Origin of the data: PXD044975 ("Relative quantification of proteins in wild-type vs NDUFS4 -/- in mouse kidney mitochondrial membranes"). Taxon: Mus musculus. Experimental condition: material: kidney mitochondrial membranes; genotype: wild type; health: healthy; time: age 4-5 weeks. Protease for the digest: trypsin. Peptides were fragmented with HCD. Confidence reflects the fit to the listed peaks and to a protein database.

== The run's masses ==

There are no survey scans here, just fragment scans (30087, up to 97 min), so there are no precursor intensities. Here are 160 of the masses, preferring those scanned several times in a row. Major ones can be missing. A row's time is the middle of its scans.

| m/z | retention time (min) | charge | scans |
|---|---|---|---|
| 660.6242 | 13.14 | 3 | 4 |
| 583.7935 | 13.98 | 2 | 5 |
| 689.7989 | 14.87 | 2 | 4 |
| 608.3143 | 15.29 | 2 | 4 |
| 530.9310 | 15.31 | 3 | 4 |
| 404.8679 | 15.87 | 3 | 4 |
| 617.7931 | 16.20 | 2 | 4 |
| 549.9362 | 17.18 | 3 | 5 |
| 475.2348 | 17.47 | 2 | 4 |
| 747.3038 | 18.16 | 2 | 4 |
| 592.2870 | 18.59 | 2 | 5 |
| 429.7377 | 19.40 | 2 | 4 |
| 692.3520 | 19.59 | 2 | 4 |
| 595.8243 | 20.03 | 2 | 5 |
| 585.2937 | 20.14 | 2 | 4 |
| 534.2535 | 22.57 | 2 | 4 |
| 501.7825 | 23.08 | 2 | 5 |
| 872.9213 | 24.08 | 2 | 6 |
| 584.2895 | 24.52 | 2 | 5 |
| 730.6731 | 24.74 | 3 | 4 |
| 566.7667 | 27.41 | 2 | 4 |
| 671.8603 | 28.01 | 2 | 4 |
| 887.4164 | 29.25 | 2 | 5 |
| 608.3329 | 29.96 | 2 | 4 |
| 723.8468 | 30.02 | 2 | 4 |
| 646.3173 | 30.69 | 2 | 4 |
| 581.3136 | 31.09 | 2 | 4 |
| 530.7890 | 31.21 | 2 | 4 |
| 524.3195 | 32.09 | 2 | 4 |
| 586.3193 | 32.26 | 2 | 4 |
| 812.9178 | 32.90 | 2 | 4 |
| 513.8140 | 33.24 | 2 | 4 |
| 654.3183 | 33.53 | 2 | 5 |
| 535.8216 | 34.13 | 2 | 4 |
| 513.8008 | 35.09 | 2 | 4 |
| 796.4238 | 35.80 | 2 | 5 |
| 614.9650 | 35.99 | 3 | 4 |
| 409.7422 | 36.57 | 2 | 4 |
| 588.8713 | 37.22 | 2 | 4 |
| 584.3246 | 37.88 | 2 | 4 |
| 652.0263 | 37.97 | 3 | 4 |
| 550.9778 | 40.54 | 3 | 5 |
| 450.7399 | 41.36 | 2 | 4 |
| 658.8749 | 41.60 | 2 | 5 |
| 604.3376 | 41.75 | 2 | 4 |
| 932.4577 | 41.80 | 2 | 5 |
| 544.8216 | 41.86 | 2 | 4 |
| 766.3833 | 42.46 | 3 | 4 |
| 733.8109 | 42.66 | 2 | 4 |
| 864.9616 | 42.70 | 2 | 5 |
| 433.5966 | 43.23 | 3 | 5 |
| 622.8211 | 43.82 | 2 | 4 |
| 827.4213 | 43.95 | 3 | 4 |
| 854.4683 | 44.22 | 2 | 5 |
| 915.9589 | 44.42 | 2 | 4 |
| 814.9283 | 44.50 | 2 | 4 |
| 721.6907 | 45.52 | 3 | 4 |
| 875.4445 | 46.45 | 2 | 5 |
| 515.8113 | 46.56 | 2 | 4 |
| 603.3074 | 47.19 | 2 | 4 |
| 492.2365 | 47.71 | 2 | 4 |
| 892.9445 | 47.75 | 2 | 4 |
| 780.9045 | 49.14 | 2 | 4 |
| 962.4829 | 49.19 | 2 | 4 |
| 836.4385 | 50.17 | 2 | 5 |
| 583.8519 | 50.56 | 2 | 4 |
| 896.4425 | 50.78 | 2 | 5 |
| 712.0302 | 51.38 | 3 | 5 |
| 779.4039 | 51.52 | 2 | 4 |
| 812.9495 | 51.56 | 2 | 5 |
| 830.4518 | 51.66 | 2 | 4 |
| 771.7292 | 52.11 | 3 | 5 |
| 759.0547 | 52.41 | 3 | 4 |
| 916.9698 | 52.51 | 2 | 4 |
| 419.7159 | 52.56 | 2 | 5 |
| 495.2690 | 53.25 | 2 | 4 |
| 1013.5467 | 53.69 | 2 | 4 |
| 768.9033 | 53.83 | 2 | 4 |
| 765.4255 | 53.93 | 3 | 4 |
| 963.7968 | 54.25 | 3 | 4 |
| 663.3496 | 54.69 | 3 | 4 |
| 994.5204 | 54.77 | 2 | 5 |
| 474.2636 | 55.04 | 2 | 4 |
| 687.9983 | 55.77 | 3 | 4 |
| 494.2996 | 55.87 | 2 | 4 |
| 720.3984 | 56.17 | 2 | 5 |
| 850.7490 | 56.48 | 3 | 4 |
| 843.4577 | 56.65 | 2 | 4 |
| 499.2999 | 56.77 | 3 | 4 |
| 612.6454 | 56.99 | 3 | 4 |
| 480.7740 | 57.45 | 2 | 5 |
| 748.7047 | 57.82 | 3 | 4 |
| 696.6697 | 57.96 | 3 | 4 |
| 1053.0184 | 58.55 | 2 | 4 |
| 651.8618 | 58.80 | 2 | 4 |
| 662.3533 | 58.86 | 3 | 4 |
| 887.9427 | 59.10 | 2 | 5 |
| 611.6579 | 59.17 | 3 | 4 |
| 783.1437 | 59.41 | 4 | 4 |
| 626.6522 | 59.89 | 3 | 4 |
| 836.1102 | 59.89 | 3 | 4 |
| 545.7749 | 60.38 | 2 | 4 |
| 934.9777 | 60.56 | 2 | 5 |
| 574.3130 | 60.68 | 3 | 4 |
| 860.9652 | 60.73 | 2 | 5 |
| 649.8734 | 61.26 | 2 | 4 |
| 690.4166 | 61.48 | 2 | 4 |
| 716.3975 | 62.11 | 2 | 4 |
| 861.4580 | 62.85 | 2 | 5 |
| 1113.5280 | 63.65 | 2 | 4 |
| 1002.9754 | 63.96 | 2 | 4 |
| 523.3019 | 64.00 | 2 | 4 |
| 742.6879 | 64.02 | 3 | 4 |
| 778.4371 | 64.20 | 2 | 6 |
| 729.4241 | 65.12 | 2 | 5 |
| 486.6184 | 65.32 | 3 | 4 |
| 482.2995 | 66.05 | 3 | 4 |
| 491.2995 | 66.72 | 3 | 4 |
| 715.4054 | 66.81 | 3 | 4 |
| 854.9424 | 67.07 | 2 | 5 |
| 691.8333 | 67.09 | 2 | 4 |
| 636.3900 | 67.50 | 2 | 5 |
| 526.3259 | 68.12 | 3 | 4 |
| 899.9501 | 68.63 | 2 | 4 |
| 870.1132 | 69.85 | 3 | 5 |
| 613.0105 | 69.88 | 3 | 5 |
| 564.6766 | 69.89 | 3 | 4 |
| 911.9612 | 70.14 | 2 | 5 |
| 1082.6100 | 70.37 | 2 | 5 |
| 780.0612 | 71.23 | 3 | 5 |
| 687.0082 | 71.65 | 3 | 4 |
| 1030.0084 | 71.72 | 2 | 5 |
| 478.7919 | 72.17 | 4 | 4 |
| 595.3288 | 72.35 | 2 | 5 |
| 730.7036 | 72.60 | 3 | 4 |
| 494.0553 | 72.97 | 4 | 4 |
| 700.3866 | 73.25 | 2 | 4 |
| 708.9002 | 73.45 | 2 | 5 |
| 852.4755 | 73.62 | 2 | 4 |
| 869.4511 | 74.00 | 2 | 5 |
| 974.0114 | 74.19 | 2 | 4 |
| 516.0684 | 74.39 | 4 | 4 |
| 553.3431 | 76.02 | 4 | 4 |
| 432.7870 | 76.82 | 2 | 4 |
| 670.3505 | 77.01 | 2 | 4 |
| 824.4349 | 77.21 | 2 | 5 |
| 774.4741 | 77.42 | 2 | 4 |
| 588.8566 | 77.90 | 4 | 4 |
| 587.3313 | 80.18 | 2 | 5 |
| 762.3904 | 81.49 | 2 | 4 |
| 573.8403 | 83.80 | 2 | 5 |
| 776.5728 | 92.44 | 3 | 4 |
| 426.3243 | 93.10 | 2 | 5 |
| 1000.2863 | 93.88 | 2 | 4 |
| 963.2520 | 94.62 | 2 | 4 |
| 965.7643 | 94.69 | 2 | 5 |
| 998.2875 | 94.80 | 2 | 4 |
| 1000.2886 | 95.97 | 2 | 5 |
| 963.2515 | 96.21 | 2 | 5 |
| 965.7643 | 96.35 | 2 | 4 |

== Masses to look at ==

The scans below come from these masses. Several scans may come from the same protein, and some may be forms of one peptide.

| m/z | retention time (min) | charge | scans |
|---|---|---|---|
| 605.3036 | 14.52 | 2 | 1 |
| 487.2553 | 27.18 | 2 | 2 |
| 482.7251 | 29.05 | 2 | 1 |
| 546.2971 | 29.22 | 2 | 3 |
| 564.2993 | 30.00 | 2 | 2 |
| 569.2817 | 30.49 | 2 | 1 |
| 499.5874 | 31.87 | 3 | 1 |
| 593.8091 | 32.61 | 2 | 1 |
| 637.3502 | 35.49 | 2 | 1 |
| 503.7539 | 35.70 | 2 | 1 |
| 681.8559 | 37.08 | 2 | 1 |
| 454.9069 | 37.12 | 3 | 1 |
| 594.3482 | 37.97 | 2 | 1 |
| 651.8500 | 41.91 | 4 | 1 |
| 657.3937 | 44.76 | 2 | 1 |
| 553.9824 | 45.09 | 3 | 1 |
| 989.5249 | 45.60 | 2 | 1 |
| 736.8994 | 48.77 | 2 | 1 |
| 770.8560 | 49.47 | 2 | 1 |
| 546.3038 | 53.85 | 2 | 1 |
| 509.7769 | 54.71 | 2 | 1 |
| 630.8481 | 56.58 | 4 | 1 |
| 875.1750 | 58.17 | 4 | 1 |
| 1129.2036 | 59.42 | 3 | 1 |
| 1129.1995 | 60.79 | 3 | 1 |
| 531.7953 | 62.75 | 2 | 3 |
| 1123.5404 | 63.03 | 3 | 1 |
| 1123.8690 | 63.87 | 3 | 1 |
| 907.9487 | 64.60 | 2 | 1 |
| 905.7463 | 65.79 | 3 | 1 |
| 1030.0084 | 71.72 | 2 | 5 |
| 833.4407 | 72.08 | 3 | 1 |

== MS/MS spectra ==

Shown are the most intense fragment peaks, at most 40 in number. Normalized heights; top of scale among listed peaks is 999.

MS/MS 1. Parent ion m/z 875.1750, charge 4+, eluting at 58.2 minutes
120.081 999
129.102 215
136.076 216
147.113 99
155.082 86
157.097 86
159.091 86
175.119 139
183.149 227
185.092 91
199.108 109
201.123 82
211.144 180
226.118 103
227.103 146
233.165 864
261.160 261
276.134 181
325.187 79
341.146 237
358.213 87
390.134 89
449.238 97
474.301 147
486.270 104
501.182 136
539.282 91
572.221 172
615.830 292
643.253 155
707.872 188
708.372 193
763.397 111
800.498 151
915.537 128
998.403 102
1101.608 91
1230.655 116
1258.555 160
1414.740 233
Proposed peptides: {"FILDGWHEMEPENPLFQPSPSMN(deam)NLVAQKK": "probable, 85%"}
Source protein: Hydroxyacyl-coenzyme A dehydrogenase, mitochondrial (Hadh, Q61425)
Fragment assignments: 147.113 -> y1 +K, 474.301 -> y4 +AQK, 800.498 -> y7 +NLV, 1230.655 -> y11, 615.830 -> y11++, 1414.740 -> y13 +PS, 707.872 -> y13++, 261.160 -> b2 +FI, 1258.555 -> b10, 129.102 -> y1-H2O, 233.165 -> a2, 157.097 -> int PS-CO, 183.149 -> int PL-CO, 185.092 -> int PS, 199.108 -> int EP-CO, 211.144 -> int PL, 226.118 -> int QP, 227.103 -> int EP, 276.134 -> int FQ, 325.187 -> int NPL, 341.146 -> int PEN, 358.213 -> int PLF, 390.134 -> int EME, 486.270 -> int PLFQ, 120.081 -> imm. F, 159.091 -> imm. W, 708.372 -> y13++ 13C

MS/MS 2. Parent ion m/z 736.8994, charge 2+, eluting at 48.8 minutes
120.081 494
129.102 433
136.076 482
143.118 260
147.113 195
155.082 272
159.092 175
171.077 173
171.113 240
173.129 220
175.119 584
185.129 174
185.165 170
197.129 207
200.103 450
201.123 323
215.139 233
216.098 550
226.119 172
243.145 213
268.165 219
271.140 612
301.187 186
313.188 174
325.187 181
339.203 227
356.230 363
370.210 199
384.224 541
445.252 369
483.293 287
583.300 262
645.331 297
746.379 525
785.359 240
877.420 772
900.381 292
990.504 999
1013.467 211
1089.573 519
Proposed peptides: {"GAAALVLMTAEAAQR": "confident, 99%"}
Source protein: Acetyl-CoA acetyltransferase, mitochondrial (Acat1, Q8QZT1)
Fragment assignments: 175.119 -> y1 +R, 445.252 -> y4 +AAQ, 645.331 -> y6 +AE, 746.379 -> y7 +T, 877.420 -> y8 +M, 990.504 -> y9 +L, 1089.573 -> y10 +V, 200.103 -> b3 +GAA, 271.140 -> b4 +A, 384.224 -> b5 +L, 483.293 -> b6 +V, 243.145 -> a4, 356.230 -> a5, 185.129 -> int AL

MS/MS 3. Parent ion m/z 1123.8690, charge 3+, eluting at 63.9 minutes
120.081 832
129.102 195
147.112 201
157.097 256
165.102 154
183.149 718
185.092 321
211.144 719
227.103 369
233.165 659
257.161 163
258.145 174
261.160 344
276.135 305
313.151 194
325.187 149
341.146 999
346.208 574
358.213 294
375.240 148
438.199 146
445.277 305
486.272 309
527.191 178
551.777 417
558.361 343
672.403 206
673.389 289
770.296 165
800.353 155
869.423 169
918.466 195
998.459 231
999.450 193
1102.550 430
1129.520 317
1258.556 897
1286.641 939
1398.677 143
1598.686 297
Compared with scan 1, the neutral mass is about 128.09 Da lighter. Recurring here: scan 1's b2, b10 and y1. Moved by the same mass, divided by the ion's charge: that scan's y4 to 346.208 (y3 here), y7 to 672.403 (y6 here), y11 to 1102.550 (y10 here), y11++ to 551.777 (y10++ here), y13 to 1286.641 (y12 here).
Proposed peptides: {"FILDGWHEMEPENPLFQPSPSMN(deam)NLVAQK": "possible, 50%", "FILDGWHEMEPENPLFQPSPSMNN(deam)LVAQK": "possible, 45%"}
Source protein: Hydroxyacyl-coenzyme A dehydrogenase, mitochondrial (Hadh, Q61425)
Fragment assignments for the leading candidate: 147.112 -> y1 +K, 346.208 -> y3 +AQ, 445.277 -> y4 +V, 558.361 -> y5 +L, 672.403 -> y6 +N, 918.466 -> y8 +MN(deam), 1102.550 -> y10 +PS, 551.777 -> y10++, 1286.641 -> y12 +PS, 999.450 -> y26+++, 261.160 -> b2 +FI, 869.423 -> b7, 998.459 -> b8 +E, 1129.520 -> b9 +M, 1258.556 -> b10 +E, 1598.686 -> b13 +PEN, 129.102 -> y1-H2O, 257.161 -> y2-H2O, 258.145 -> y2-NH3, 233.165 -> a2, 157.097 -> int PS-CO, 183.149 -> int PL-CO, 185.092 -> int PS, 211.144 -> int PL, 227.103 -> int EP, 276.135 -> int FQ, 313.151 -> int QPS, 325.187 -> int NPL, 341.146 -> int PEN, 358.213 -> int PLF, 438.199 -> int PENP, 486.272 -> int PLFQ, 527.191 -> int HEME, 120.081 -> imm. F

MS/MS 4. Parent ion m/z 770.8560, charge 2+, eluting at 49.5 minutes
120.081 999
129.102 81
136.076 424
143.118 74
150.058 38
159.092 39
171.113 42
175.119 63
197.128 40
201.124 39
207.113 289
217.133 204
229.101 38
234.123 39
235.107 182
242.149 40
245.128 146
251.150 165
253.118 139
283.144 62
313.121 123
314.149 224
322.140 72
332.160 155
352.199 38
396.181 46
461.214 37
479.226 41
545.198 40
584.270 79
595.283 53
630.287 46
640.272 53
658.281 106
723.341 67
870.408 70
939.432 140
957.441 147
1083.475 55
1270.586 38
Proposed peptides: {"LHTQDQFSPFSFS": "confident, 99%"}
Source protein: Methylcrotonoyl-CoA carboxylase subunit alpha, mitochondrial (Mccc1, Q99MR8)
Fragment assignments: 253.118 -> y2 +FS, 584.270 -> y5 +PFS, 251.150 -> b2 +LH, 352.199 -> b3 +T, 595.283 -> b5 +QD, 723.341 -> b6 +Q, 870.408 -> b7 +F, 957.441 -> b8 +S, 479.226 -> b8++, 235.107 -> y2-H2O, 322.140 -> y3-H2O, 939.432 -> b8-H2O, 1270.586 -> b11-H2O, 217.133 -> int PF-CO, 245.128 -> int PF, 314.149 -> int FSP-H2O, 332.160 -> int FSP, 120.081 -> imm. F

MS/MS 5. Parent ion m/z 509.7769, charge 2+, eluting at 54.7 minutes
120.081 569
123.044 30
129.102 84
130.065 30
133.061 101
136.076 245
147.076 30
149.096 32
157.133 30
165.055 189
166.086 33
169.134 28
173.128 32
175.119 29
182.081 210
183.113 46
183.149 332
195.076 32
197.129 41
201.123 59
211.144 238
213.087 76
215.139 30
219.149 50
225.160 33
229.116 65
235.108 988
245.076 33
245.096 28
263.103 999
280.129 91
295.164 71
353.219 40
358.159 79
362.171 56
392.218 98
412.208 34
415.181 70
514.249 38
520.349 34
Proposed peptides: {"LDELGVPLY": "likely, 70%"}
Source protein: Peroxiredoxin-like 2A (Prxl2a, Q9CYH2), if the peptide is right
Fragment assignments: 182.081 -> y1 +Y, 295.164 -> y2 +L, 392.218 -> y3 +P, 229.116 -> b2 +LD, 358.159 -> b3 +E, 201.123 -> a2, 136.076 -> imm. Y

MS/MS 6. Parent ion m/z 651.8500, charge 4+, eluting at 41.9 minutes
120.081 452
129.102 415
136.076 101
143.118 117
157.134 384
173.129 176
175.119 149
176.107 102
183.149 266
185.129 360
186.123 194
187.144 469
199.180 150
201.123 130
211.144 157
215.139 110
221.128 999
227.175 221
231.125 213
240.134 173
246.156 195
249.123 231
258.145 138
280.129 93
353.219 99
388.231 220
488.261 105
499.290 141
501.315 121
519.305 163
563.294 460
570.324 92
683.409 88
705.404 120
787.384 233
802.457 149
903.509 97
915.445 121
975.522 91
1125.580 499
Proposed peptides: {"IAAGEKIPLSQEEIPLQGHAFEAR": "probable, 90%"}
Source protein: Methylcrotonoyl-CoA carboxylase subunit alpha, mitochondrial (Mccc1, Q99MR8)
Fragment assignments: 175.119 -> y1 +R, 246.156 -> y2 +A, 787.384 -> y7, 915.445 -> y8 +Q, 1125.580 -> y10 +PL, 563.294 -> y10++, 185.129 -> b2 +IA, 570.324 -> b6, 683.409 -> b7 +I, 157.134 -> a2, 120.081 -> imm. F

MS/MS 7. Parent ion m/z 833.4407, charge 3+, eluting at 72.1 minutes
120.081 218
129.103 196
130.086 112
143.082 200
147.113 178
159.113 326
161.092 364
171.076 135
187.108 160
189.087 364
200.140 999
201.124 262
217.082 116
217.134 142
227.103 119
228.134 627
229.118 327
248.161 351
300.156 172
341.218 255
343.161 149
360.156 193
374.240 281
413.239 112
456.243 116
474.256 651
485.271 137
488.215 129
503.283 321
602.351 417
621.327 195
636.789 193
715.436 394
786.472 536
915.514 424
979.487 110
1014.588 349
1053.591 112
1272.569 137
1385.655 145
Proposed peptides: {"TSTDAASVVHSTDLVVEAIVENLK": "probable, 90%"}
Source protein: Hydroxyacyl-coenzyme A dehydrogenase, mitochondrial (Hadh, Q61425)
Fragment assignments: 147.113 -> y1 +K, 374.240 -> y3 +NL, 503.283 -> y4 +E, 602.351 -> y5 +V, 715.436 -> y6 +I, 786.472 -> y7 +A, 915.514 -> y8 +E, 1014.588 -> y9 +V, 189.087 -> b2 +TS, 1272.569 -> b13, 636.789 -> b13++, 1385.655 -> b14 +L, 129.103 -> y1-H2O, 130.086 -> y1-NH3, 485.271 -> y4-H2O, 171.076 -> b2-H2O, 161.092 -> a2, 143.082 -> int AA, 159.113 -> int SV-CO, 187.108 -> int SV, 200.140 -> int NL-CO, 201.124 -> int DL-CO, 217.082 -> int TD, 228.134 -> int NL, 229.118 -> int DL, 300.156 -> int VEA, 343.161 -> int VEN, 413.239 -> int VEAI, 456.243 -> int IVEN

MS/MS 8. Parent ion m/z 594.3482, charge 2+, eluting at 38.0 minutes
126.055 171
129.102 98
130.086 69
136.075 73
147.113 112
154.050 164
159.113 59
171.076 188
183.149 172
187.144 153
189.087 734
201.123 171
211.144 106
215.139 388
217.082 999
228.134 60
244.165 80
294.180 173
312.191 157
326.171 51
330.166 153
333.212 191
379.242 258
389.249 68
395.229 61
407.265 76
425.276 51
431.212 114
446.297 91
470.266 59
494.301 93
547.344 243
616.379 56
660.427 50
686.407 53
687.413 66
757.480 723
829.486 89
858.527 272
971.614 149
Proposed peptides: {"SEITPITISVK": "confident, 99%"}
Source protein: Acetyl-CoA acetyltransferase, mitochondrial (Acat1, Q8QZT1)
Fragment assignments: 147.113 -> y1 +K, 333.212 -> y3 +SV, 446.297 -> y4 +I, 547.344 -> y5 +T, 660.427 -> y6 +I, 757.480 -> y7 +P, 379.242 -> y7++, 858.527 -> y8 +T, 971.614 -> y9 +I, 217.082 -> b2 +SE, 330.166 -> b3 +I, 431.212 -> b4 +T, 129.102 -> y1-H2O, 130.086 -> y1-NH3, 189.087 -> a2, 183.149 -> int PI-CO, 187.144 -> int IT-CO, 201.123 -> int IS, 211.144 -> int PI, 215.139 -> int IT, 294.180 -> int ITP-H2O, 312.191 -> int ITP, 425.276 -> int ITPI

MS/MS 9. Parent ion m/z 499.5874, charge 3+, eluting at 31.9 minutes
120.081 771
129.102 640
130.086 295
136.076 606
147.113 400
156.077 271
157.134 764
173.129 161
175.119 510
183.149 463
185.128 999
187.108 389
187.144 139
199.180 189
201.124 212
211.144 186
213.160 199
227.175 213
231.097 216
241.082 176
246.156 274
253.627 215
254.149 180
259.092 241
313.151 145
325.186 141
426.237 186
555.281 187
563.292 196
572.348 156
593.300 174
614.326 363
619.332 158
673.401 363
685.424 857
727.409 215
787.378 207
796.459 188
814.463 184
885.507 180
Against scan 6, this peptide measures about 1107.63 Da lighter. Recurring here: scan 6's y1, y2, y7 and y10++.
Proposed peptides: {"EEIPLQGHAFEAR": "confident, 99%"}
Source protein: Methylcrotonoyl-CoA carboxylase subunit alpha, mitochondrial (Mccc1, Q99MR8)
Fragment assignments: 175.119 -> y1 +R, 246.156 -> y2 +A, 593.300 -> y5 +AFE, 787.378 -> y7 +GH, 563.292 -> y10++ +PLQ, 259.092 -> b2 +EE, 241.082 -> b2-H2O, 231.097 -> a2, 120.081 -> imm. F

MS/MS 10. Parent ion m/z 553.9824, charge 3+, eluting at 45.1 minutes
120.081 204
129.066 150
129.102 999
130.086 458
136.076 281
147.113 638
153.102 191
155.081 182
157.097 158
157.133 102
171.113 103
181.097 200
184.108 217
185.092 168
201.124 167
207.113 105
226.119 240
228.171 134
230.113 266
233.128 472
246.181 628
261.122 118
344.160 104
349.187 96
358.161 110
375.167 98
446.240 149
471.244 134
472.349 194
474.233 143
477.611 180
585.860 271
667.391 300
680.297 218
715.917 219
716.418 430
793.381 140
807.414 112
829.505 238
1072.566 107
Proposed peptides: {"GATPYGGVKLEDLIVK": "confident, 99%"}
Source protein: Acetyl-CoA acetyltransferase, mitochondrial (Acat1, Q8QZT1)
Fragment assignments: 147.113 -> y1 +K, 246.181 -> y2 +V, 472.349 -> y4 +LI, 716.418 -> y6 +ED, 829.505 -> y7 +L, 585.860 -> y11++, 667.391 -> y12++ +Y, 715.917 -> y13++ +P, 477.611 -> y13+++, 129.066 -> b2 +GA, 230.113 -> b3 +T, 129.102 -> y1-H2O, 130.086 -> y1-NH3, 228.171 -> y2-H2O, 157.097 -> int GV, 233.128 -> int PY-CO, 261.122 -> int PY, 358.161 -> int LED, 375.167 -> int PYGG, 471.244 -> int LEDL, 474.233 -> int PYGGV, 136.076 -> imm. Y

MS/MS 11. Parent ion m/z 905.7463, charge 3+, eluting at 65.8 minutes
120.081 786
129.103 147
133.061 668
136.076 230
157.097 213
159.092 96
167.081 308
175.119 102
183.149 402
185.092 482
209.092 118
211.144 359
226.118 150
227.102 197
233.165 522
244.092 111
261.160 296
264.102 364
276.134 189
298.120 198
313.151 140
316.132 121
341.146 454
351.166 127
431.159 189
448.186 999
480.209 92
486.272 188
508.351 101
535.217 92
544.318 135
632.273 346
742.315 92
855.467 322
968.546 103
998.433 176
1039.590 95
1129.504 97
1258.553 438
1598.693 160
Relative to scan 1, this peptide measures about 782.45 Da lighter. The peaks in common include that scan's b2 and b10. Moved by the same mass: that scan's y13 to 632.273 (y6 here).
Proposed peptides: {"FILDGWHEMEPENPLFQPSPSMN": "probable, 90%"}
Source protein: Hydroxyacyl-coenzyme A dehydrogenase, mitochondrial (Hadh, Q61425)
Fragment assignments: 133.061 -> y1 +N, 264.102 -> y2 +M, 448.186 -> y4 +PS, 535.217 -> y5 +S, 632.273 -> y6 +P, 261.160 -> b2 +FI, 1129.504 -> b9, 1258.553 -> b10 +E, 1598.693 -> b13 +PEN, 431.159 -> y4-NH3, 742.315 -> y7-H2O, 233.165 -> a2, 157.097 -> int PS-CO, 167.081 -> int PS-H2O, 183.149 -> int PL-CO, 185.092 -> int PS, 209.092 -> int EP-H2O, 211.144 -> int PL, 226.118 -> int QP, 227.102 -> int EP, 244.092 -> int EN, 276.134 -> int FQ, 298.120 -> int PSM-H2O, 313.151 -> int QPS, 316.132 -> int PSM, 341.146 -> int PEN, 486.272 -> int PLFQ, 120.081 -> imm. F, 159.092 -> imm. W

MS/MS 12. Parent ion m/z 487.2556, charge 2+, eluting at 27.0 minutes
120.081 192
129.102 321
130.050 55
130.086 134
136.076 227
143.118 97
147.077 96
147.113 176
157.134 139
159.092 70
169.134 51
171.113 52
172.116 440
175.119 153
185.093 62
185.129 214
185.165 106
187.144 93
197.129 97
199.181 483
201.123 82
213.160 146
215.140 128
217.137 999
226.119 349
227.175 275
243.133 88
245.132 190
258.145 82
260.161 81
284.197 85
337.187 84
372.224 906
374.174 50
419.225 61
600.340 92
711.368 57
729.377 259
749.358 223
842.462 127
Proposed peptides: {"MLEIDPQK": "confident, 99%"}
Source protein: Acetyl-CoA acetyltransferase, mitochondrial (Acat1, Q8QZT1)
Fragment assignments: 147.113 -> y1 +K, 372.224 -> y3 +PQ, 600.340 -> y5 +ID, 729.377 -> y6 +E, 842.462 -> y7 +L, 245.132 -> b2 +ML, 374.174 -> b3 +E, 129.102 -> y1-H2O, 130.086 -> y1-NH3, 258.145 -> y2-NH3, 711.368 -> y6-H2O, 217.137 -> a2, 215.140 -> int LE-CO, 226.119 -> int PQ, 243.133 -> int LE

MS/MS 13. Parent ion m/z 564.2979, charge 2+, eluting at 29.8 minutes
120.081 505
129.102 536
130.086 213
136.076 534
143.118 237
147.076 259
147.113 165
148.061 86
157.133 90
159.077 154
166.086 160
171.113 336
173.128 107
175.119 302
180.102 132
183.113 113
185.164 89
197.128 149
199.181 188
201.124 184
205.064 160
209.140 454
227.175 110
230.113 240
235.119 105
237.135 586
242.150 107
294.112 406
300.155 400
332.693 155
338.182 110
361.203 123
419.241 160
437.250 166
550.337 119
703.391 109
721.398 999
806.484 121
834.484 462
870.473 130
Proposed peptides: {"HVTVIGGGLM(ox)GA": "confident, 99%"}
Source protein: Hydroxyacyl-coenzyme A dehydrogenase, mitochondrial (Hadh, Q61425)
Fragment assignments: 147.076 -> y2 +GA, 294.112 -> y3 +M(ox), 237.135 -> b2 +HV, 338.182 -> b3 +T, 437.250 -> b4 +V, 550.337 -> b5 +I, 332.693 -> b7++ +GG, 721.398 -> b8 +G, 361.203 -> b8++, 834.484 -> b9 +L, 230.113 -> y3-CH4SO, 419.241 -> b4-H2O, 703.391 -> b8-H2O, 209.140 -> a2, 806.484 -> a9, 143.118 -> int IG-CO, 171.113 -> int IG, 173.128 -> int VT-CO, 183.113 -> int VT-H2O, 201.124 -> int VT, 205.064 -> int M(ox)G

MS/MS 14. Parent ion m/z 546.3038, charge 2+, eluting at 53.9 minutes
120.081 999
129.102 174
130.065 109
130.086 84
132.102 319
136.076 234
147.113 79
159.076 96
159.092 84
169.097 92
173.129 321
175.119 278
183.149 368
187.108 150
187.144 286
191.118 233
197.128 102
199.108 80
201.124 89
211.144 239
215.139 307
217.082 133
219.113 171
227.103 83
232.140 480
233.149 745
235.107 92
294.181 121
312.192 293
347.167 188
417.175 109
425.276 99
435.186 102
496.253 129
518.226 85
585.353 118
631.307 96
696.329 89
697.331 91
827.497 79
Proposed peptides: {"FASEITPITI": "probable, 85%"}
Source protein: Acetyl-CoA acetyltransferase, mitochondrial (Acat1, Q8QZT1)
Fragment assignments: 132.102 -> y1 +I, 233.149 -> y2 +T, 219.113 -> b2 +FA, 435.186 -> b4 +SE, 215.139 -> y2-H2O, 425.276 -> y4-H2O, 417.175 -> b4-H2O, 631.307 -> b6-H2O, 191.118 -> a2, 294.181 -> int ITP-H2O, 312.192 -> int ITP, 120.081 -> imm. F

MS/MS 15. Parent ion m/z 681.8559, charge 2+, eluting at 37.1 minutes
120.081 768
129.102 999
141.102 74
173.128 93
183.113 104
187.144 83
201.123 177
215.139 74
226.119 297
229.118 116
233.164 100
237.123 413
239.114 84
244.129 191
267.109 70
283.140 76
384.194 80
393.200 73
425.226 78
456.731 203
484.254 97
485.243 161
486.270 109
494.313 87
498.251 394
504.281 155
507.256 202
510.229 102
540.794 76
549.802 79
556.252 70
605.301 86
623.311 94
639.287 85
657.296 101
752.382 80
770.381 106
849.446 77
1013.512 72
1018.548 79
Proposed peptides: {"LDKFAAEHTIFA": "likely, 75%"}
Source protein: Hydroxyacyl-coenzyme A dehydrogenase, mitochondrial (Hadh, Q61425), if the peptide is right
Fragment assignments: 237.123 -> y2 +FA, 229.118 -> b2 +LD, 504.281 -> b4 +KF, 456.731 -> b8++, 1013.512 -> b9 +T, 507.256 -> b9++, 770.381 -> y7-H2O, 486.270 -> b4-H2O, 498.251 -> b9-H2O++, 201.123 -> a2, 187.144 -> int TI-CO, 215.139 -> int TI, 239.114 -> int HT, 244.129 -> int DK, 267.109 -> int EH, 120.081 -> imm. F

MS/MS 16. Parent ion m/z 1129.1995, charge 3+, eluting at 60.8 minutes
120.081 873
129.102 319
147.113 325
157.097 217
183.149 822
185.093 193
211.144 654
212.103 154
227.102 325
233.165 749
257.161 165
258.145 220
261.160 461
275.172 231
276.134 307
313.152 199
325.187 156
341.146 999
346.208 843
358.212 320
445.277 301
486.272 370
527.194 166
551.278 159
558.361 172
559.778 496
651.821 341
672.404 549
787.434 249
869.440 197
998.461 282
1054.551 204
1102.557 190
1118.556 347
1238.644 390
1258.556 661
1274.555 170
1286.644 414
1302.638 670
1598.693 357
Against scan 1, the neutral mass is about 112.09 Da lighter. Recurring here: scan 1's b2, b10 and y1. Moved by the same mass, divided by the ion's charge: scan 1's y11 to 1118.556 (y10 here), y11++ to 559.778 (y10++ here), y13 to 1302.638 (y12 here), y13++ to 651.821 (y12++ here).
Proposed peptides: {"FILDGWHEMEPENPLFQPSPSM(ox)N(deam)NLVAQK": "probable, 90%", "FILDGWHEMEPENPLFQPSPSM(ox)NN(deam)LVAQK": "unlikely, 10%"}
Source protein: Hydroxyacyl-coenzyme A dehydrogenase, mitochondrial (Hadh, Q61425)
Fragment assignments for the leading candidate: 147.113 -> y1 +K, 275.172 -> y2 +Q, 346.208 -> y3 +A, 445.277 -> y4 +V, 558.361 -> y5 +L, 672.404 -> y6 +N, 787.434 -> y7 +N(deam), 1118.556 -> y10 +PSM(ox), 559.778 -> y10++, 1302.638 -> y12 +PS, 651.821 -> y12++, 261.160 -> b2 +FI, 1258.556 -> b10, 1598.693 -> b13 +PEN, 129.102 -> y1-H2O, 257.161 -> y2-H2O, 258.145 -> y2-NH3, 1054.551 -> y10-CH4SO, 1238.644 -> y12-CH4SO, 233.165 -> a2, 157.097 -> int PS-CO, 183.149 -> int PL-CO, 185.093 -> int PS, 211.144 -> int PL, 212.103 -> int NP, 227.102 -> int EP, 276.134 -> int FQ, 313.152 -> int QPS, 325.187 -> int NPL, 341.146 -> int PEN, 358.212 -> int PLF, 486.272 -> int PLFQ, 527.194 -> int HEME, 551.278 -> int PENPL, 120.081 -> imm. F

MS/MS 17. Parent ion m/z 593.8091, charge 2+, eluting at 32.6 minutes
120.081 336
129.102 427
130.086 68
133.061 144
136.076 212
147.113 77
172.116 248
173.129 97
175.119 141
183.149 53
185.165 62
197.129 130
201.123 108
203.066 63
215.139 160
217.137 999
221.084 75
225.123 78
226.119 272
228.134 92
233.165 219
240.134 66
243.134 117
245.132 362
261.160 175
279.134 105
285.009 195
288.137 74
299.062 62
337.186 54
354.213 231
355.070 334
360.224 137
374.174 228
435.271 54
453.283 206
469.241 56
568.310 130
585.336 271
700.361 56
Against scan 12, this peptide measures about 213.11 Da heavier. Recurring here: scan 12's b2 and b3. Moved by the same mass: that scan's y1 to 360.224 (y3 here), y3 to 585.336 (y5 here).
Proposed peptides: {"MLEIDPQKVN": "confident, 99%"}
Source protein: Acetyl-CoA acetyltransferase, mitochondrial (Acat1, Q8QZT1)
Fragment assignments: 133.061 -> y1 +N, 360.224 -> y3 +KV, 585.336 -> y5 +PQ, 700.361 -> y6 +D, 245.132 -> b2 +ML, 374.174 -> b3 +E, 568.310 -> y5-NH3, 217.137 -> a2, 354.213 -> int PQK, 453.283 -> int PQKV, 469.241 -> int DPQK

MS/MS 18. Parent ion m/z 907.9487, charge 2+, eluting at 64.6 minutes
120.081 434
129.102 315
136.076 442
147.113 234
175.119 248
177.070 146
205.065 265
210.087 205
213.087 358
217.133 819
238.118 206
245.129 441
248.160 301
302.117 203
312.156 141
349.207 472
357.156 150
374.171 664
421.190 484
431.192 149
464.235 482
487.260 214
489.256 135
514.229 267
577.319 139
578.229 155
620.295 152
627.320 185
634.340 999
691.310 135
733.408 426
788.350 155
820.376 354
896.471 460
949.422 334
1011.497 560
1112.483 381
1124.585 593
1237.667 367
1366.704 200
Proposed peptides: {"M(ox)GPFELLDYVGLDTTK": "confident, 99%"}
Source protein: Hydroxyacyl-coenzyme A dehydrogenase, mitochondrial (Hadh, Q61425)
Fragment assignments: 147.113 -> y1 +K, 248.160 -> y2 +T, 349.207 -> y3 +T, 464.235 -> y4 +D, 577.319 -> y5 +L, 634.340 -> y6 +G, 733.408 -> y7 +V, 896.471 -> y8 +Y, 1011.497 -> y9 +D, 1124.585 -> y10 +L, 1237.667 -> y11 +L, 1366.704 -> y12 +E, 205.065 -> b2 +M(ox)G, 302.117 -> b3 +P, 578.229 -> b5 +FE, 691.310 -> b6 +L, 129.102 -> y1-H2O, 238.118 -> b3-CH4SO, 514.229 -> b5-CH4SO, 177.070 -> a2, 217.133 -> int PF-CO, 245.129 -> int PF, 374.171 -> int PFE, 431.192 -> int GPFE, 120.081 -> imm. F, 136.076 -> imm. Y

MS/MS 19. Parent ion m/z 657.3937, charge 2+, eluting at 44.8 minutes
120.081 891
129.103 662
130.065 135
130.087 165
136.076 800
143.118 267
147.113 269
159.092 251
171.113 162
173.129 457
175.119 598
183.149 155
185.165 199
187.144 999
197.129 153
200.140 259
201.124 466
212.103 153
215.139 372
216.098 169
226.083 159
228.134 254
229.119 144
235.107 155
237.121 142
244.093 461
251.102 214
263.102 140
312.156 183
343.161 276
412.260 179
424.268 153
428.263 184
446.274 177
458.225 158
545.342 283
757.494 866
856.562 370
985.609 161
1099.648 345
Proposed peptides: {"TLNEVVIVSAIR": "confident, 99%"}
Source protein: Acetyl-CoA acetyltransferase, mitochondrial (Acat1, Q8QZT1)
Fragment assignments: 175.119 -> y1 +R, 446.274 -> y4 +SAI, 545.342 -> y5 +V, 757.494 -> y7 +VI, 856.562 -> y8 +V, 985.609 -> y9 +E, 1099.648 -> y10 +N, 215.139 -> b2 +TL, 458.225 -> b4 +NE, 428.263 -> y4-H2O, 197.129 -> b2-H2O, 312.156 -> b3-NH3, 187.144 -> a2, 343.161 -> int NEV

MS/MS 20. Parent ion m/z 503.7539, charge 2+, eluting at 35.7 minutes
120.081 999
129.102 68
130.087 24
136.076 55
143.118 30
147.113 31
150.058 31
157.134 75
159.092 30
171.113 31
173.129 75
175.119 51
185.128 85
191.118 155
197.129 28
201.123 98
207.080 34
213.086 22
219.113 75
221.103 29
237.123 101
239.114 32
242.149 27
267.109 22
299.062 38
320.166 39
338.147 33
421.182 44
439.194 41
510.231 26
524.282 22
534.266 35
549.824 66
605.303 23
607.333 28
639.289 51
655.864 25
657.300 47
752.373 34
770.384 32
Proposed peptides: {"FAAEHTIFA": "possible, 40%"}
Source protein: Hydroxyacyl-coenzyme A dehydrogenase, mitochondrial (Hadh, Q61425), if the peptide is right
Fragment assignments: 237.123 -> y2 +FA, 219.113 -> b2 +FA, 657.300 -> b6, 770.384 -> b7 +I, 639.289 -> b6-H2O, 752.373 -> b7-H2O, 191.118 -> a2, 221.103 -> int HT-H2O, 239.114 -> int HT, 267.109 -> int EH, 338.147 -> int AEH, 439.194 -> int AEHT, 120.081 -> imm. F

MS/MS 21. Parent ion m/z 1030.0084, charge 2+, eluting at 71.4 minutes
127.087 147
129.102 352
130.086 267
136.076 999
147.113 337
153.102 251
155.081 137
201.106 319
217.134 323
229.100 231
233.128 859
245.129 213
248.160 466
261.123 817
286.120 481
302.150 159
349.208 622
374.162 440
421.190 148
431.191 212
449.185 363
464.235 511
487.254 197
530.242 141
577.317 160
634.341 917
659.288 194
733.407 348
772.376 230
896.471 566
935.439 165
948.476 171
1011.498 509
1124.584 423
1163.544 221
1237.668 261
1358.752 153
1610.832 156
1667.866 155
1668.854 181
Against scan 18, the neutral mass is about 244.12 Da heavier. The peaks in common include that scan's y4, y5, y6, y7, y8, y9, y10 and y11. Moved by the same mass: that scan's b2 to 449.185 (b4 here), b6 to 935.439 (b8 here), y12 to 1610.832 (y14 here).
Proposed peptides: {"YPMGPFELLDYVGLDTTK": "confident, 99%"}
Source protein: Hydroxyacyl-coenzyme A dehydrogenase, mitochondrial (Hadh, Q61425)
Fragment assignments: 147.113 -> y1 +K, 248.160 -> y2 +T, 349.208 -> y3 +T, 464.235 -> y4 +D, 577.317 -> y5 +L, 634.341 -> y6 +G, 733.407 -> y7 +V, 896.471 -> y8 +Y, 1011.498 -> y9 +D, 1124.584 -> y10 +L, 1237.668 -> y11 +L, 1610.832 -> y14 +PFE, 1667.866 -> y15 +G, 948.476 -> y17++ +PM, 261.123 -> b2 +YP, 449.185 -> b4 +MG, 935.439 -> b8, 1163.544 -> b10 +LD, 129.102 -> y1-H2O, 130.086 -> y1-NH3, 233.128 -> a2, 421.190 -> a4, 127.087 -> int GP-CO, 155.081 -> int GP, 201.106 -> int PM-CO, 217.134 -> int PF-CO, 229.100 -> int PM, 245.129 -> int PF, 286.120 -> int PMG, 302.150 -> int GPF, 431.191 -> int GPFE, 487.254 -> int PFEL, 530.242 -> int PMGPF, 659.288 -> int PMGPFE, 136.076 -> imm. Y

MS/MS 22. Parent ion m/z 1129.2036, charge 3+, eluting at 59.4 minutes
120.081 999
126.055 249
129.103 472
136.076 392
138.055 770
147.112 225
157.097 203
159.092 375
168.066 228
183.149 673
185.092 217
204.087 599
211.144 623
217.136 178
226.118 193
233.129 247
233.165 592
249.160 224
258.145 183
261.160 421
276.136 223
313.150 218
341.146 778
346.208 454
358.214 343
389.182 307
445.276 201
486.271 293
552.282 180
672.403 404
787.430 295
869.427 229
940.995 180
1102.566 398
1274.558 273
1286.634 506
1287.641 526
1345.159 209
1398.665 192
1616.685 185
Same precursor as scan 16. A modification may sit on another residue here, which would move the fragments between the two sites. The peaks in common include scan 16's b2, y1, y3, y4, y6 and y7.
Proposed peptides: {"FILDGWHEM(ox)EPENPLFQPSPSMN(deam)NLVAQK": "probable, 85%"}
Source protein: Hydroxyacyl-coenzyme A dehydrogenase, mitochondrial (Hadh, Q61425)
Fragment assignments: 147.112 -> y1 +K, 346.208 -> y3 +AQ, 445.276 -> y4 +V, 672.403 -> y6 +NL, 787.430 -> y7 +N(deam), 1286.634 -> y12, 261.160 -> b2 +FI, 869.427 -> b7, 1274.558 -> b10 +EM(ox)E, 129.103 -> y1-H2O, 258.145 -> y2-NH3, 233.165 -> a2, 313.150 -> int QPS, 341.146 -> int PEN, 358.214 -> int PLF, 486.271 -> int PLFQ, 120.081 -> imm. F, 159.092 -> imm. W, 1287.641 -> y12 13C

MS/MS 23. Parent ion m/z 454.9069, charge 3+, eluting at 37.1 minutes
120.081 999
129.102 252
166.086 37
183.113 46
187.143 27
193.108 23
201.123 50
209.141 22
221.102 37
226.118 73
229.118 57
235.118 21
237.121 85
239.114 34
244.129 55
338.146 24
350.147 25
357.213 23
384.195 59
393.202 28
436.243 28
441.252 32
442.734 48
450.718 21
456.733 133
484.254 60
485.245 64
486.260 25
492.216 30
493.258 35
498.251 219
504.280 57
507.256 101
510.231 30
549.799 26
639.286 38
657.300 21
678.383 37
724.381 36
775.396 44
Proposed peptides: {"LDKFAAEHTIFA": "confident, 99%"}
Source protein: Hydroxyacyl-coenzyme A dehydrogenase, mitochondrial (Hadh, Q61425)
Fragment assignments: 237.121 -> y2 +FA, 229.118 -> b2 +LD, 357.213 -> b3 +K, 504.280 -> b4 +F, 775.396 -> b7 +AAE, 456.733 -> b8++ +H, 507.256 -> b9++ +T, 244.129 -> b4-NH3++, 498.251 -> b9-H2O++, 201.123 -> a2, 221.102 -> int HT-H2O, 239.114 -> int HT, 338.146 -> int AEH, 120.081 -> imm. F

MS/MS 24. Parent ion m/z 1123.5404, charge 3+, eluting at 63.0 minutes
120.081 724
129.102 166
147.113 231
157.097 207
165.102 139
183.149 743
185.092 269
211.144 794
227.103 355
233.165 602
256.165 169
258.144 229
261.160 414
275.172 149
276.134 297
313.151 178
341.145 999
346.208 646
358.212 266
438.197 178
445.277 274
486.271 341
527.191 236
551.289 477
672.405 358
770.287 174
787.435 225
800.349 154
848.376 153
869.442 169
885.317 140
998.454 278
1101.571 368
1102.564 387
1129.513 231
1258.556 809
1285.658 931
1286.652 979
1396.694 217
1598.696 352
Compared with scan 11, the neutral mass is about 653.38 Da heavier. The peaks in common include that scan's b2, b9, b10 and b13. Moved by the same mass: that scan's y4 to 1101.571 (y10 here), y6 to 1285.658 (y12 here).
Proposed peptides: {"FILDGWHEMEPENPLFQPSPSMNNLVAQK": "confident, 99%"}
Source protein: Hydroxyacyl-coenzyme A dehydrogenase, mitochondrial (Hadh, Q61425)
Fragment assignments: 147.113 -> y1 +K, 275.172 -> y2 +Q, 346.208 -> y3 +A, 445.277 -> y4 +V, 672.405 -> y6 +NL, 1101.571 -> y10, 551.289 -> y10++, 1285.658 -> y12 +PS, 261.160 -> b2 +FI, 1129.513 -> b9, 1258.556 -> b10 +E, 1598.696 -> b13 +PEN, 848.376 -> b14++ +P, 129.102 -> y1-H2O, 258.144 -> y2-NH3, 1396.694 -> y13-NH3, 233.165 -> a2, 157.097 -> int PS-CO, 183.149 -> int PL-CO, 185.092 -> int PS, 211.144 -> int PL, 227.103 -> int EP, 276.134 -> int FQ, 313.151 -> int QPS, 341.145 -> int PEN, 358.212 -> int PLF, 438.197 -> int PENP, 486.271 -> int PLFQ, 527.191 -> int HEME, 120.081 -> imm. F, 1286.652 -> y12 13C

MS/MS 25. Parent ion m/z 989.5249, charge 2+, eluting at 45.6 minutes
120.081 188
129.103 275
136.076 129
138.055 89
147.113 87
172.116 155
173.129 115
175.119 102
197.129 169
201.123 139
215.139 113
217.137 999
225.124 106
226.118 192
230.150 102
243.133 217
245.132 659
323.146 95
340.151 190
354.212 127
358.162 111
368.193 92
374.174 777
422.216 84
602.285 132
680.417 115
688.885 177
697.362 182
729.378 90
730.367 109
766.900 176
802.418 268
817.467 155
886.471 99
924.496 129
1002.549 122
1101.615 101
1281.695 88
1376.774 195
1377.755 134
Against scan 17, this peptide measures about 791.43 Da heavier. Shared peaks include that scan's b2 and b3. Moved by the same mass: that scan's y1 to 924.496 (y10 here), y5 to 1376.774 (y14 here).
Proposed peptides: {"MLEIDPQKVNIHGGAVSLG": "probable, 90%"}
Source protein: Acetyl-CoA acetyltransferase, mitochondrial (Acat1, Q8QZT1)
Fragment assignments: 697.362 -> y8, 924.496 -> y10 +NI, 1376.774 -> y14, 688.885 -> y14++, 245.132 -> b2 +ML, 374.174 -> b3 +E, 602.285 -> b5 +ID, 1281.695 -> b11, 766.900 -> b14++ +HGG, 802.418 -> b15++ +A, 729.378 -> b13-H2O++, 886.471 -> b17-H2O++, 217.137 -> a2, 173.129 -> int SL-CO, 201.123 -> int SL, 215.139 -> int LE-CO, 225.124 -> int LE-H2O, 226.118 -> int PQ, 243.133 -> int LE, 323.146 -> int HGGA, 340.151 -> int EID-H2O, 354.212 -> int PQK, 358.162 -> int EID, 422.216 -> int NIHG

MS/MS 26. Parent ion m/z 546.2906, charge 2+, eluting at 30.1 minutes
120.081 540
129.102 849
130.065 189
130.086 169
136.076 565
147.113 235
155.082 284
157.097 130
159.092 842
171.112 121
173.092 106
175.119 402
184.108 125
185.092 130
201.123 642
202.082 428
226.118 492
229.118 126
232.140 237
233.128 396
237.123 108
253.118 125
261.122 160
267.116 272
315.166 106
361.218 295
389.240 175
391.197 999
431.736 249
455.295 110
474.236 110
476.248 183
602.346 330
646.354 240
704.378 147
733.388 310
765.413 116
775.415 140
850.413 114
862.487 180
Proposed peptides: {"GATPYGGVKLE": "likely, 80%"}
Source protein: Acetyl-CoA acetyltransferase, mitochondrial (Acat1, Q8QZT1), if the peptide is right
Fragment assignments: 389.240 -> y3 +KLE, 602.346 -> y6 +GGV, 765.413 -> y7 +Y, 431.736 -> y8++ +P, 136.076 -> imm. Y

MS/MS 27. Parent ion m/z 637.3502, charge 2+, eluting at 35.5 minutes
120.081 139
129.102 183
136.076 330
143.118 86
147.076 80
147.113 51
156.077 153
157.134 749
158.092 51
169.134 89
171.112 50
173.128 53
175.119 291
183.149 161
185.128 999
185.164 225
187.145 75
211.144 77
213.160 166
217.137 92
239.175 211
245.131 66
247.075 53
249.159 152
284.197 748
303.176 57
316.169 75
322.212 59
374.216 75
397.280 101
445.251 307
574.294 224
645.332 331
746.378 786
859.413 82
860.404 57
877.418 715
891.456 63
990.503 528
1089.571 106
Against scan 2, this peptide measures about 199.10 Da lighter. Recurring here: scan 2's y1, y4, y6, y7, y8, y9 and y10. Moved by the same mass: scan 2's b5 to 185.128 (b2 here), b6 to 284.197 (b3 here).
Proposed peptides: {"ALVLMTAEAAQR": "confident, 99%"}
Source protein: Acetyl-CoA acetyltransferase, mitochondrial (Acat1, Q8QZT1)
Fragment assignments: 175.119 -> y1 +R, 303.176 -> y2 +Q, 374.216 -> y3 +A, 445.251 -> y4 +A, 574.294 -> y5 +E, 645.332 -> y6 +A, 746.378 -> y7 +T, 877.418 -> y8 +M, 990.503 -> y9 +L, 1089.571 -> y10 +V, 185.128 -> b2 +AL, 284.197 -> b3 +V, 397.280 -> b4 +L, 158.092 -> y1-NH3, 859.413 -> y8-H2O, 157.134 -> a2, 185.164 -> int LV-CO, 213.160 -> int LV, 217.137 -> int LM-CO, 245.131 -> int LM

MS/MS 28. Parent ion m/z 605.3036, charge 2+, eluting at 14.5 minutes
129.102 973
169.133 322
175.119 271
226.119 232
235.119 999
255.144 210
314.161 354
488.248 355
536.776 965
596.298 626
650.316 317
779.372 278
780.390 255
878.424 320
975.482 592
Proposed peptides: {"HPPVEGSYAPR": "confident, 99%"}
Source protein: Staphylococcal nuclease domain-containing protein 1 (Snd1, Q78PY7)
Fragment assignments: 175.119 -> y1 +R, 650.316 -> y6, 779.372 -> y7 +E, 878.424 -> y8 +V, 975.482 -> y9 +P, 488.248 -> y9++, 536.776 -> y10++ +P, 235.119 -> b2 +HP, 255.144 -> y2-NH3, 314.161 -> b3-H2O, 596.298 -> prec-H2O++

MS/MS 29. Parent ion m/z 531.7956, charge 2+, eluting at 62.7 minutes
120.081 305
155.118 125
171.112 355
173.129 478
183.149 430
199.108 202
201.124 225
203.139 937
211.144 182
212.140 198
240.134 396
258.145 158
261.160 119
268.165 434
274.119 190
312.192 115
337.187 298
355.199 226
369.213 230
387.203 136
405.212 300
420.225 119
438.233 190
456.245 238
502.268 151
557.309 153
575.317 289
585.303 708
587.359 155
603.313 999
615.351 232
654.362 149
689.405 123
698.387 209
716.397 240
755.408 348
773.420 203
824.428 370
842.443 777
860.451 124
Proposed peptides: {"TPIGSFLGSLA": "confident, 99%"}
Source protein: Acetyl-CoA acetyltransferase, mitochondrial (Acat1, Q8QZT1)
Fragment assignments: 203.139 -> y2 +LA, 199.108 -> b2 +TP, 312.192 -> b3 +I, 369.213 -> b4 +G, 456.245 -> b5 +S, 603.313 -> b6 +F, 716.397 -> b7 +L, 773.420 -> b8 +G, 860.451 -> b9 +S, 438.233 -> b5-H2O, 585.303 -> b6-H2O, 698.387 -> b7-H2O, 755.408 -> b8-H2O, 842.443 -> b9-H2O, 171.112 -> a2, 575.317 -> a6, 173.129 -> int SL-CO, 183.149 -> int PI-CO, 201.124 -> int SL, 211.144 -> int PI, 240.134 -> int IGS-H2O, 258.145 -> int IGS, 261.160 -> int FL, 268.165 -> int PIG, 355.199 -> int PIGS, 405.212 -> int IGSF, 502.268 -> int PIGSF, 615.351 -> int PIGSFL, 120.081 -> imm. F

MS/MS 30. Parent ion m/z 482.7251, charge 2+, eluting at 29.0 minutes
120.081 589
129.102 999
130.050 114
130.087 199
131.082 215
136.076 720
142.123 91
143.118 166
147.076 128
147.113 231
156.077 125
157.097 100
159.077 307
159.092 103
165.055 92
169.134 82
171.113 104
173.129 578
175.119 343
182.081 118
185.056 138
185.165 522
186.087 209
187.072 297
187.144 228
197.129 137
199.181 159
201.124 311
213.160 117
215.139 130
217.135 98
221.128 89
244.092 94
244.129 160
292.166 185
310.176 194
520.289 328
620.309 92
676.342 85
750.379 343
Proposed peptides: {"TGEGFYKY": "likely, 75%"}
Source protein: Hydroxyacyl-coenzyme A dehydrogenase, mitochondrial (Hadh, Q61425), if the peptide is right
Fragment assignments: 182.081 -> y1 +Y, 310.176 -> y2 +K, 620.309 -> y4 +FY, 159.077 -> b2 +TG, 292.166 -> y2-H2O, 131.082 -> a2, 244.092 -> int GEG, 120.081 -> imm. F, 136.076 -> imm. Y

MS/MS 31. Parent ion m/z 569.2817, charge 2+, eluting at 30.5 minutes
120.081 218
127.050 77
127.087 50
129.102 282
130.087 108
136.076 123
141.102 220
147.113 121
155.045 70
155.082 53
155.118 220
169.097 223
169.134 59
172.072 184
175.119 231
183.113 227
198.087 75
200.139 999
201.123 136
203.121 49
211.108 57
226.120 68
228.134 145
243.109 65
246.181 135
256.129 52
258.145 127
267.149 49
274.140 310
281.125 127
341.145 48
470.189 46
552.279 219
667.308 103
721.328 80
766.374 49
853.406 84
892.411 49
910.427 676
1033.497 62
Proposed peptides: {"NIGSVDTFER": "confident, 99%"}
Source protein: Mitochondrial inner membrane m-AAA protease component AFG3L2 (Afg3l2, Q8JZQ2) (or a close relative)
Fragment assignments: 175.119 -> y1 +R, 552.279 -> y4 +TFE, 667.308 -> y5 +D, 766.374 -> y6 +V, 853.406 -> y7 +S, 910.427 -> y8 +G, 228.134 -> b2 +NI, 892.411 -> y8-H2O, 211.108 -> b2-NH3, 200.139 -> a2, 258.145 -> int IGS, 120.081 -> imm. F

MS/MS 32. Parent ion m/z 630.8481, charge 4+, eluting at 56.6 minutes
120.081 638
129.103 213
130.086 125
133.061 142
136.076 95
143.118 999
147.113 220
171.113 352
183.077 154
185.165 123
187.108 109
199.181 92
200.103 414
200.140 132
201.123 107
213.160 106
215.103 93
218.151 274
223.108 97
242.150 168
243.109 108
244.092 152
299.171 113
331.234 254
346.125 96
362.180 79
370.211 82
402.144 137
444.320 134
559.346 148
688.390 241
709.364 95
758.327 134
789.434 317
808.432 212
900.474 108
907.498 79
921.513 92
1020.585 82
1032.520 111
Proposed peptides: {"GIAQVAAATGHTVVLVDQTEDILAK": "probable, 90%"}
Source protein: Hydroxyacyl-coenzyme A dehydrogenase, mitochondrial (Hadh, Q61425)
Fragment assignments: 147.113 -> y1 +K, 218.151 -> y2 +A, 331.234 -> y3 +L, 444.320 -> y4 +I, 559.346 -> y5 +D, 688.390 -> y6 +E, 789.434 -> y7 +T, 1032.520 -> y9 +DQ, 171.113 -> b2 +GI, 242.150 -> b3 +A, 370.211 -> b4 +Q, 129.103 -> y1-H2O, 130.086 -> y1-NH3, 200.140 -> y2-H2O, 201.123 -> y2-NH3, 900.474 -> y8-NH3, 143.118 -> a2, 185.165 -> int VL-CO, 187.108 -> int VD-CO, 200.103 -> int AQ, 213.160 -> int VL, 215.103 -> int VD, 244.092 -> int DQ, 299.171 -> int AQV, 346.125 -> int TED

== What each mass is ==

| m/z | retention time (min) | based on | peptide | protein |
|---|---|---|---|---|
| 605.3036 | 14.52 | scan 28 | HPPVEGSYAPR | Snd1 |
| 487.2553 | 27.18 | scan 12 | MLEIDPQK | Acat1 |
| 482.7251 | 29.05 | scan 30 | TGEGFYKY (uncertain) | Hadh, if the peptide is right |
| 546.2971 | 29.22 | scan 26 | GATPYGGVKLE (uncertain) | Acat1, if the peptide is right |
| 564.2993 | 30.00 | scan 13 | HVTVIGGGLM(ox)GA | Hadh |
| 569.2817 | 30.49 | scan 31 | NIGSVDTFER | Afg3l2 (or a close relative) |
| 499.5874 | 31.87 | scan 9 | EEIPLQGHAFEAR | Mccc1 |
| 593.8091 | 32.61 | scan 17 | MLEIDPQKVN | Acat1 |
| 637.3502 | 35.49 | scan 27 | ALVLMTAEAAQR | Acat1 |
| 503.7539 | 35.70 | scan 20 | FAAEHTIFA (only a guess) | Hadh, if the peptide is right |
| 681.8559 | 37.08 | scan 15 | LDKFAAEHTIFA (uncertain) | Hadh, if the peptide is right |
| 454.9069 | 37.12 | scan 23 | LDKFAAEHTIFA | Hadh |
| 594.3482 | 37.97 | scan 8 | SEITPITISVK | Acat1 |
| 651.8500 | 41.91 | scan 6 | IAAGEKIPLSQEEIPLQGHAFEAR | Mccc1 |
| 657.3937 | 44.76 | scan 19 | TLNEVVIVSAIR | Acat1 |
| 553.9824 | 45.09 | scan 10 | GATPYGGVKLEDLIVK | Acat1 |
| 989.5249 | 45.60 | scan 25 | MLEIDPQKVNIHGGAVSLG | Acat1 |
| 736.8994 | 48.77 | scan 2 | GAAALVLMTAEAAQR | Acat1 |
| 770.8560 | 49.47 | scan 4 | LHTQDQFSPFSFS | Mccc1 |
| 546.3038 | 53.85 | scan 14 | FASEITPITI | Acat1 |
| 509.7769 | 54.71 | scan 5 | LDELGVPLY (uncertain) | Prxl2a, if the peptide is right |
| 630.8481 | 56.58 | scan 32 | GIAQVAAATGHTVVLVDQTEDILAK | Hadh |
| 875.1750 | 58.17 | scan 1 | FILDGWHEMEPENPLFQPSPSMN(deam)NLVAQKK | Hadh |
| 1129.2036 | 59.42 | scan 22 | FILDGWHEM(ox)EPENPLFQPSPSMN(deam)NLVAQK | Hadh |
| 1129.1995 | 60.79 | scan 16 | FILDGWHEMEPENPLFQPSPSM(ox)N(deam)NLVAQK (site uncertain) | Hadh |
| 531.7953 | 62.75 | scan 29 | TPIGSFLGSLA | Acat1 |
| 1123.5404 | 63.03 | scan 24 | FILDGWHEMEPENPLFQPSPSMNNLVAQK | Hadh |
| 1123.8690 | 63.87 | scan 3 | FILDGWHEMEPENPLFQPSPSMN(deam)NLVAQK (site uncertain) | Hadh |
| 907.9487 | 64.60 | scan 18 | M(ox)GPFELLDYVGLDTTK | Hadh |
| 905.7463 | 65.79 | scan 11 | FILDGWHEMEPENPLFQPSPSMN | Hadh |
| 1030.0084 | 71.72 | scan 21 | YPMGPFELLDYVGLDTTK | Hadh |
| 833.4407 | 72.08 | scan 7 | TSTDAASVVHSTDLVVEAIVENLK | Hadh |

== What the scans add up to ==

- Scans 1, 3, 7, 11, 13, 16, 18, 21, 22, 23, 24 and 32: 9 peptides of Hydroxyacyl-coenzyme A dehydrogenase, mitochondrial (Hadh, Q61425). These scans cover residues 29-65, 102-125, 134-145 and 254-301 of its 314 residues. Scans 15, 20 and 30 may belong here too.
- Scans 2, 8, 10, 12, 14, 17, 19, 25, 27 and 29: 10 peptides of Acetyl-CoA acetyltransferase, mitochondrial (Acat1, Q8QZT1). These scans cover residues 35-57, 163-178, 228-240, 286-300 and 363-381 of its 424 residues. Scan 26 may belong here too.
- Scans 4, 6 and 9: 3 peptides of Methylcrotonoyl-CoA carboxylase subunit alpha, mitochondrial (Mccc1, Q99MR8). These scans cover residues 358-381 and 524-536 of its 717 residues.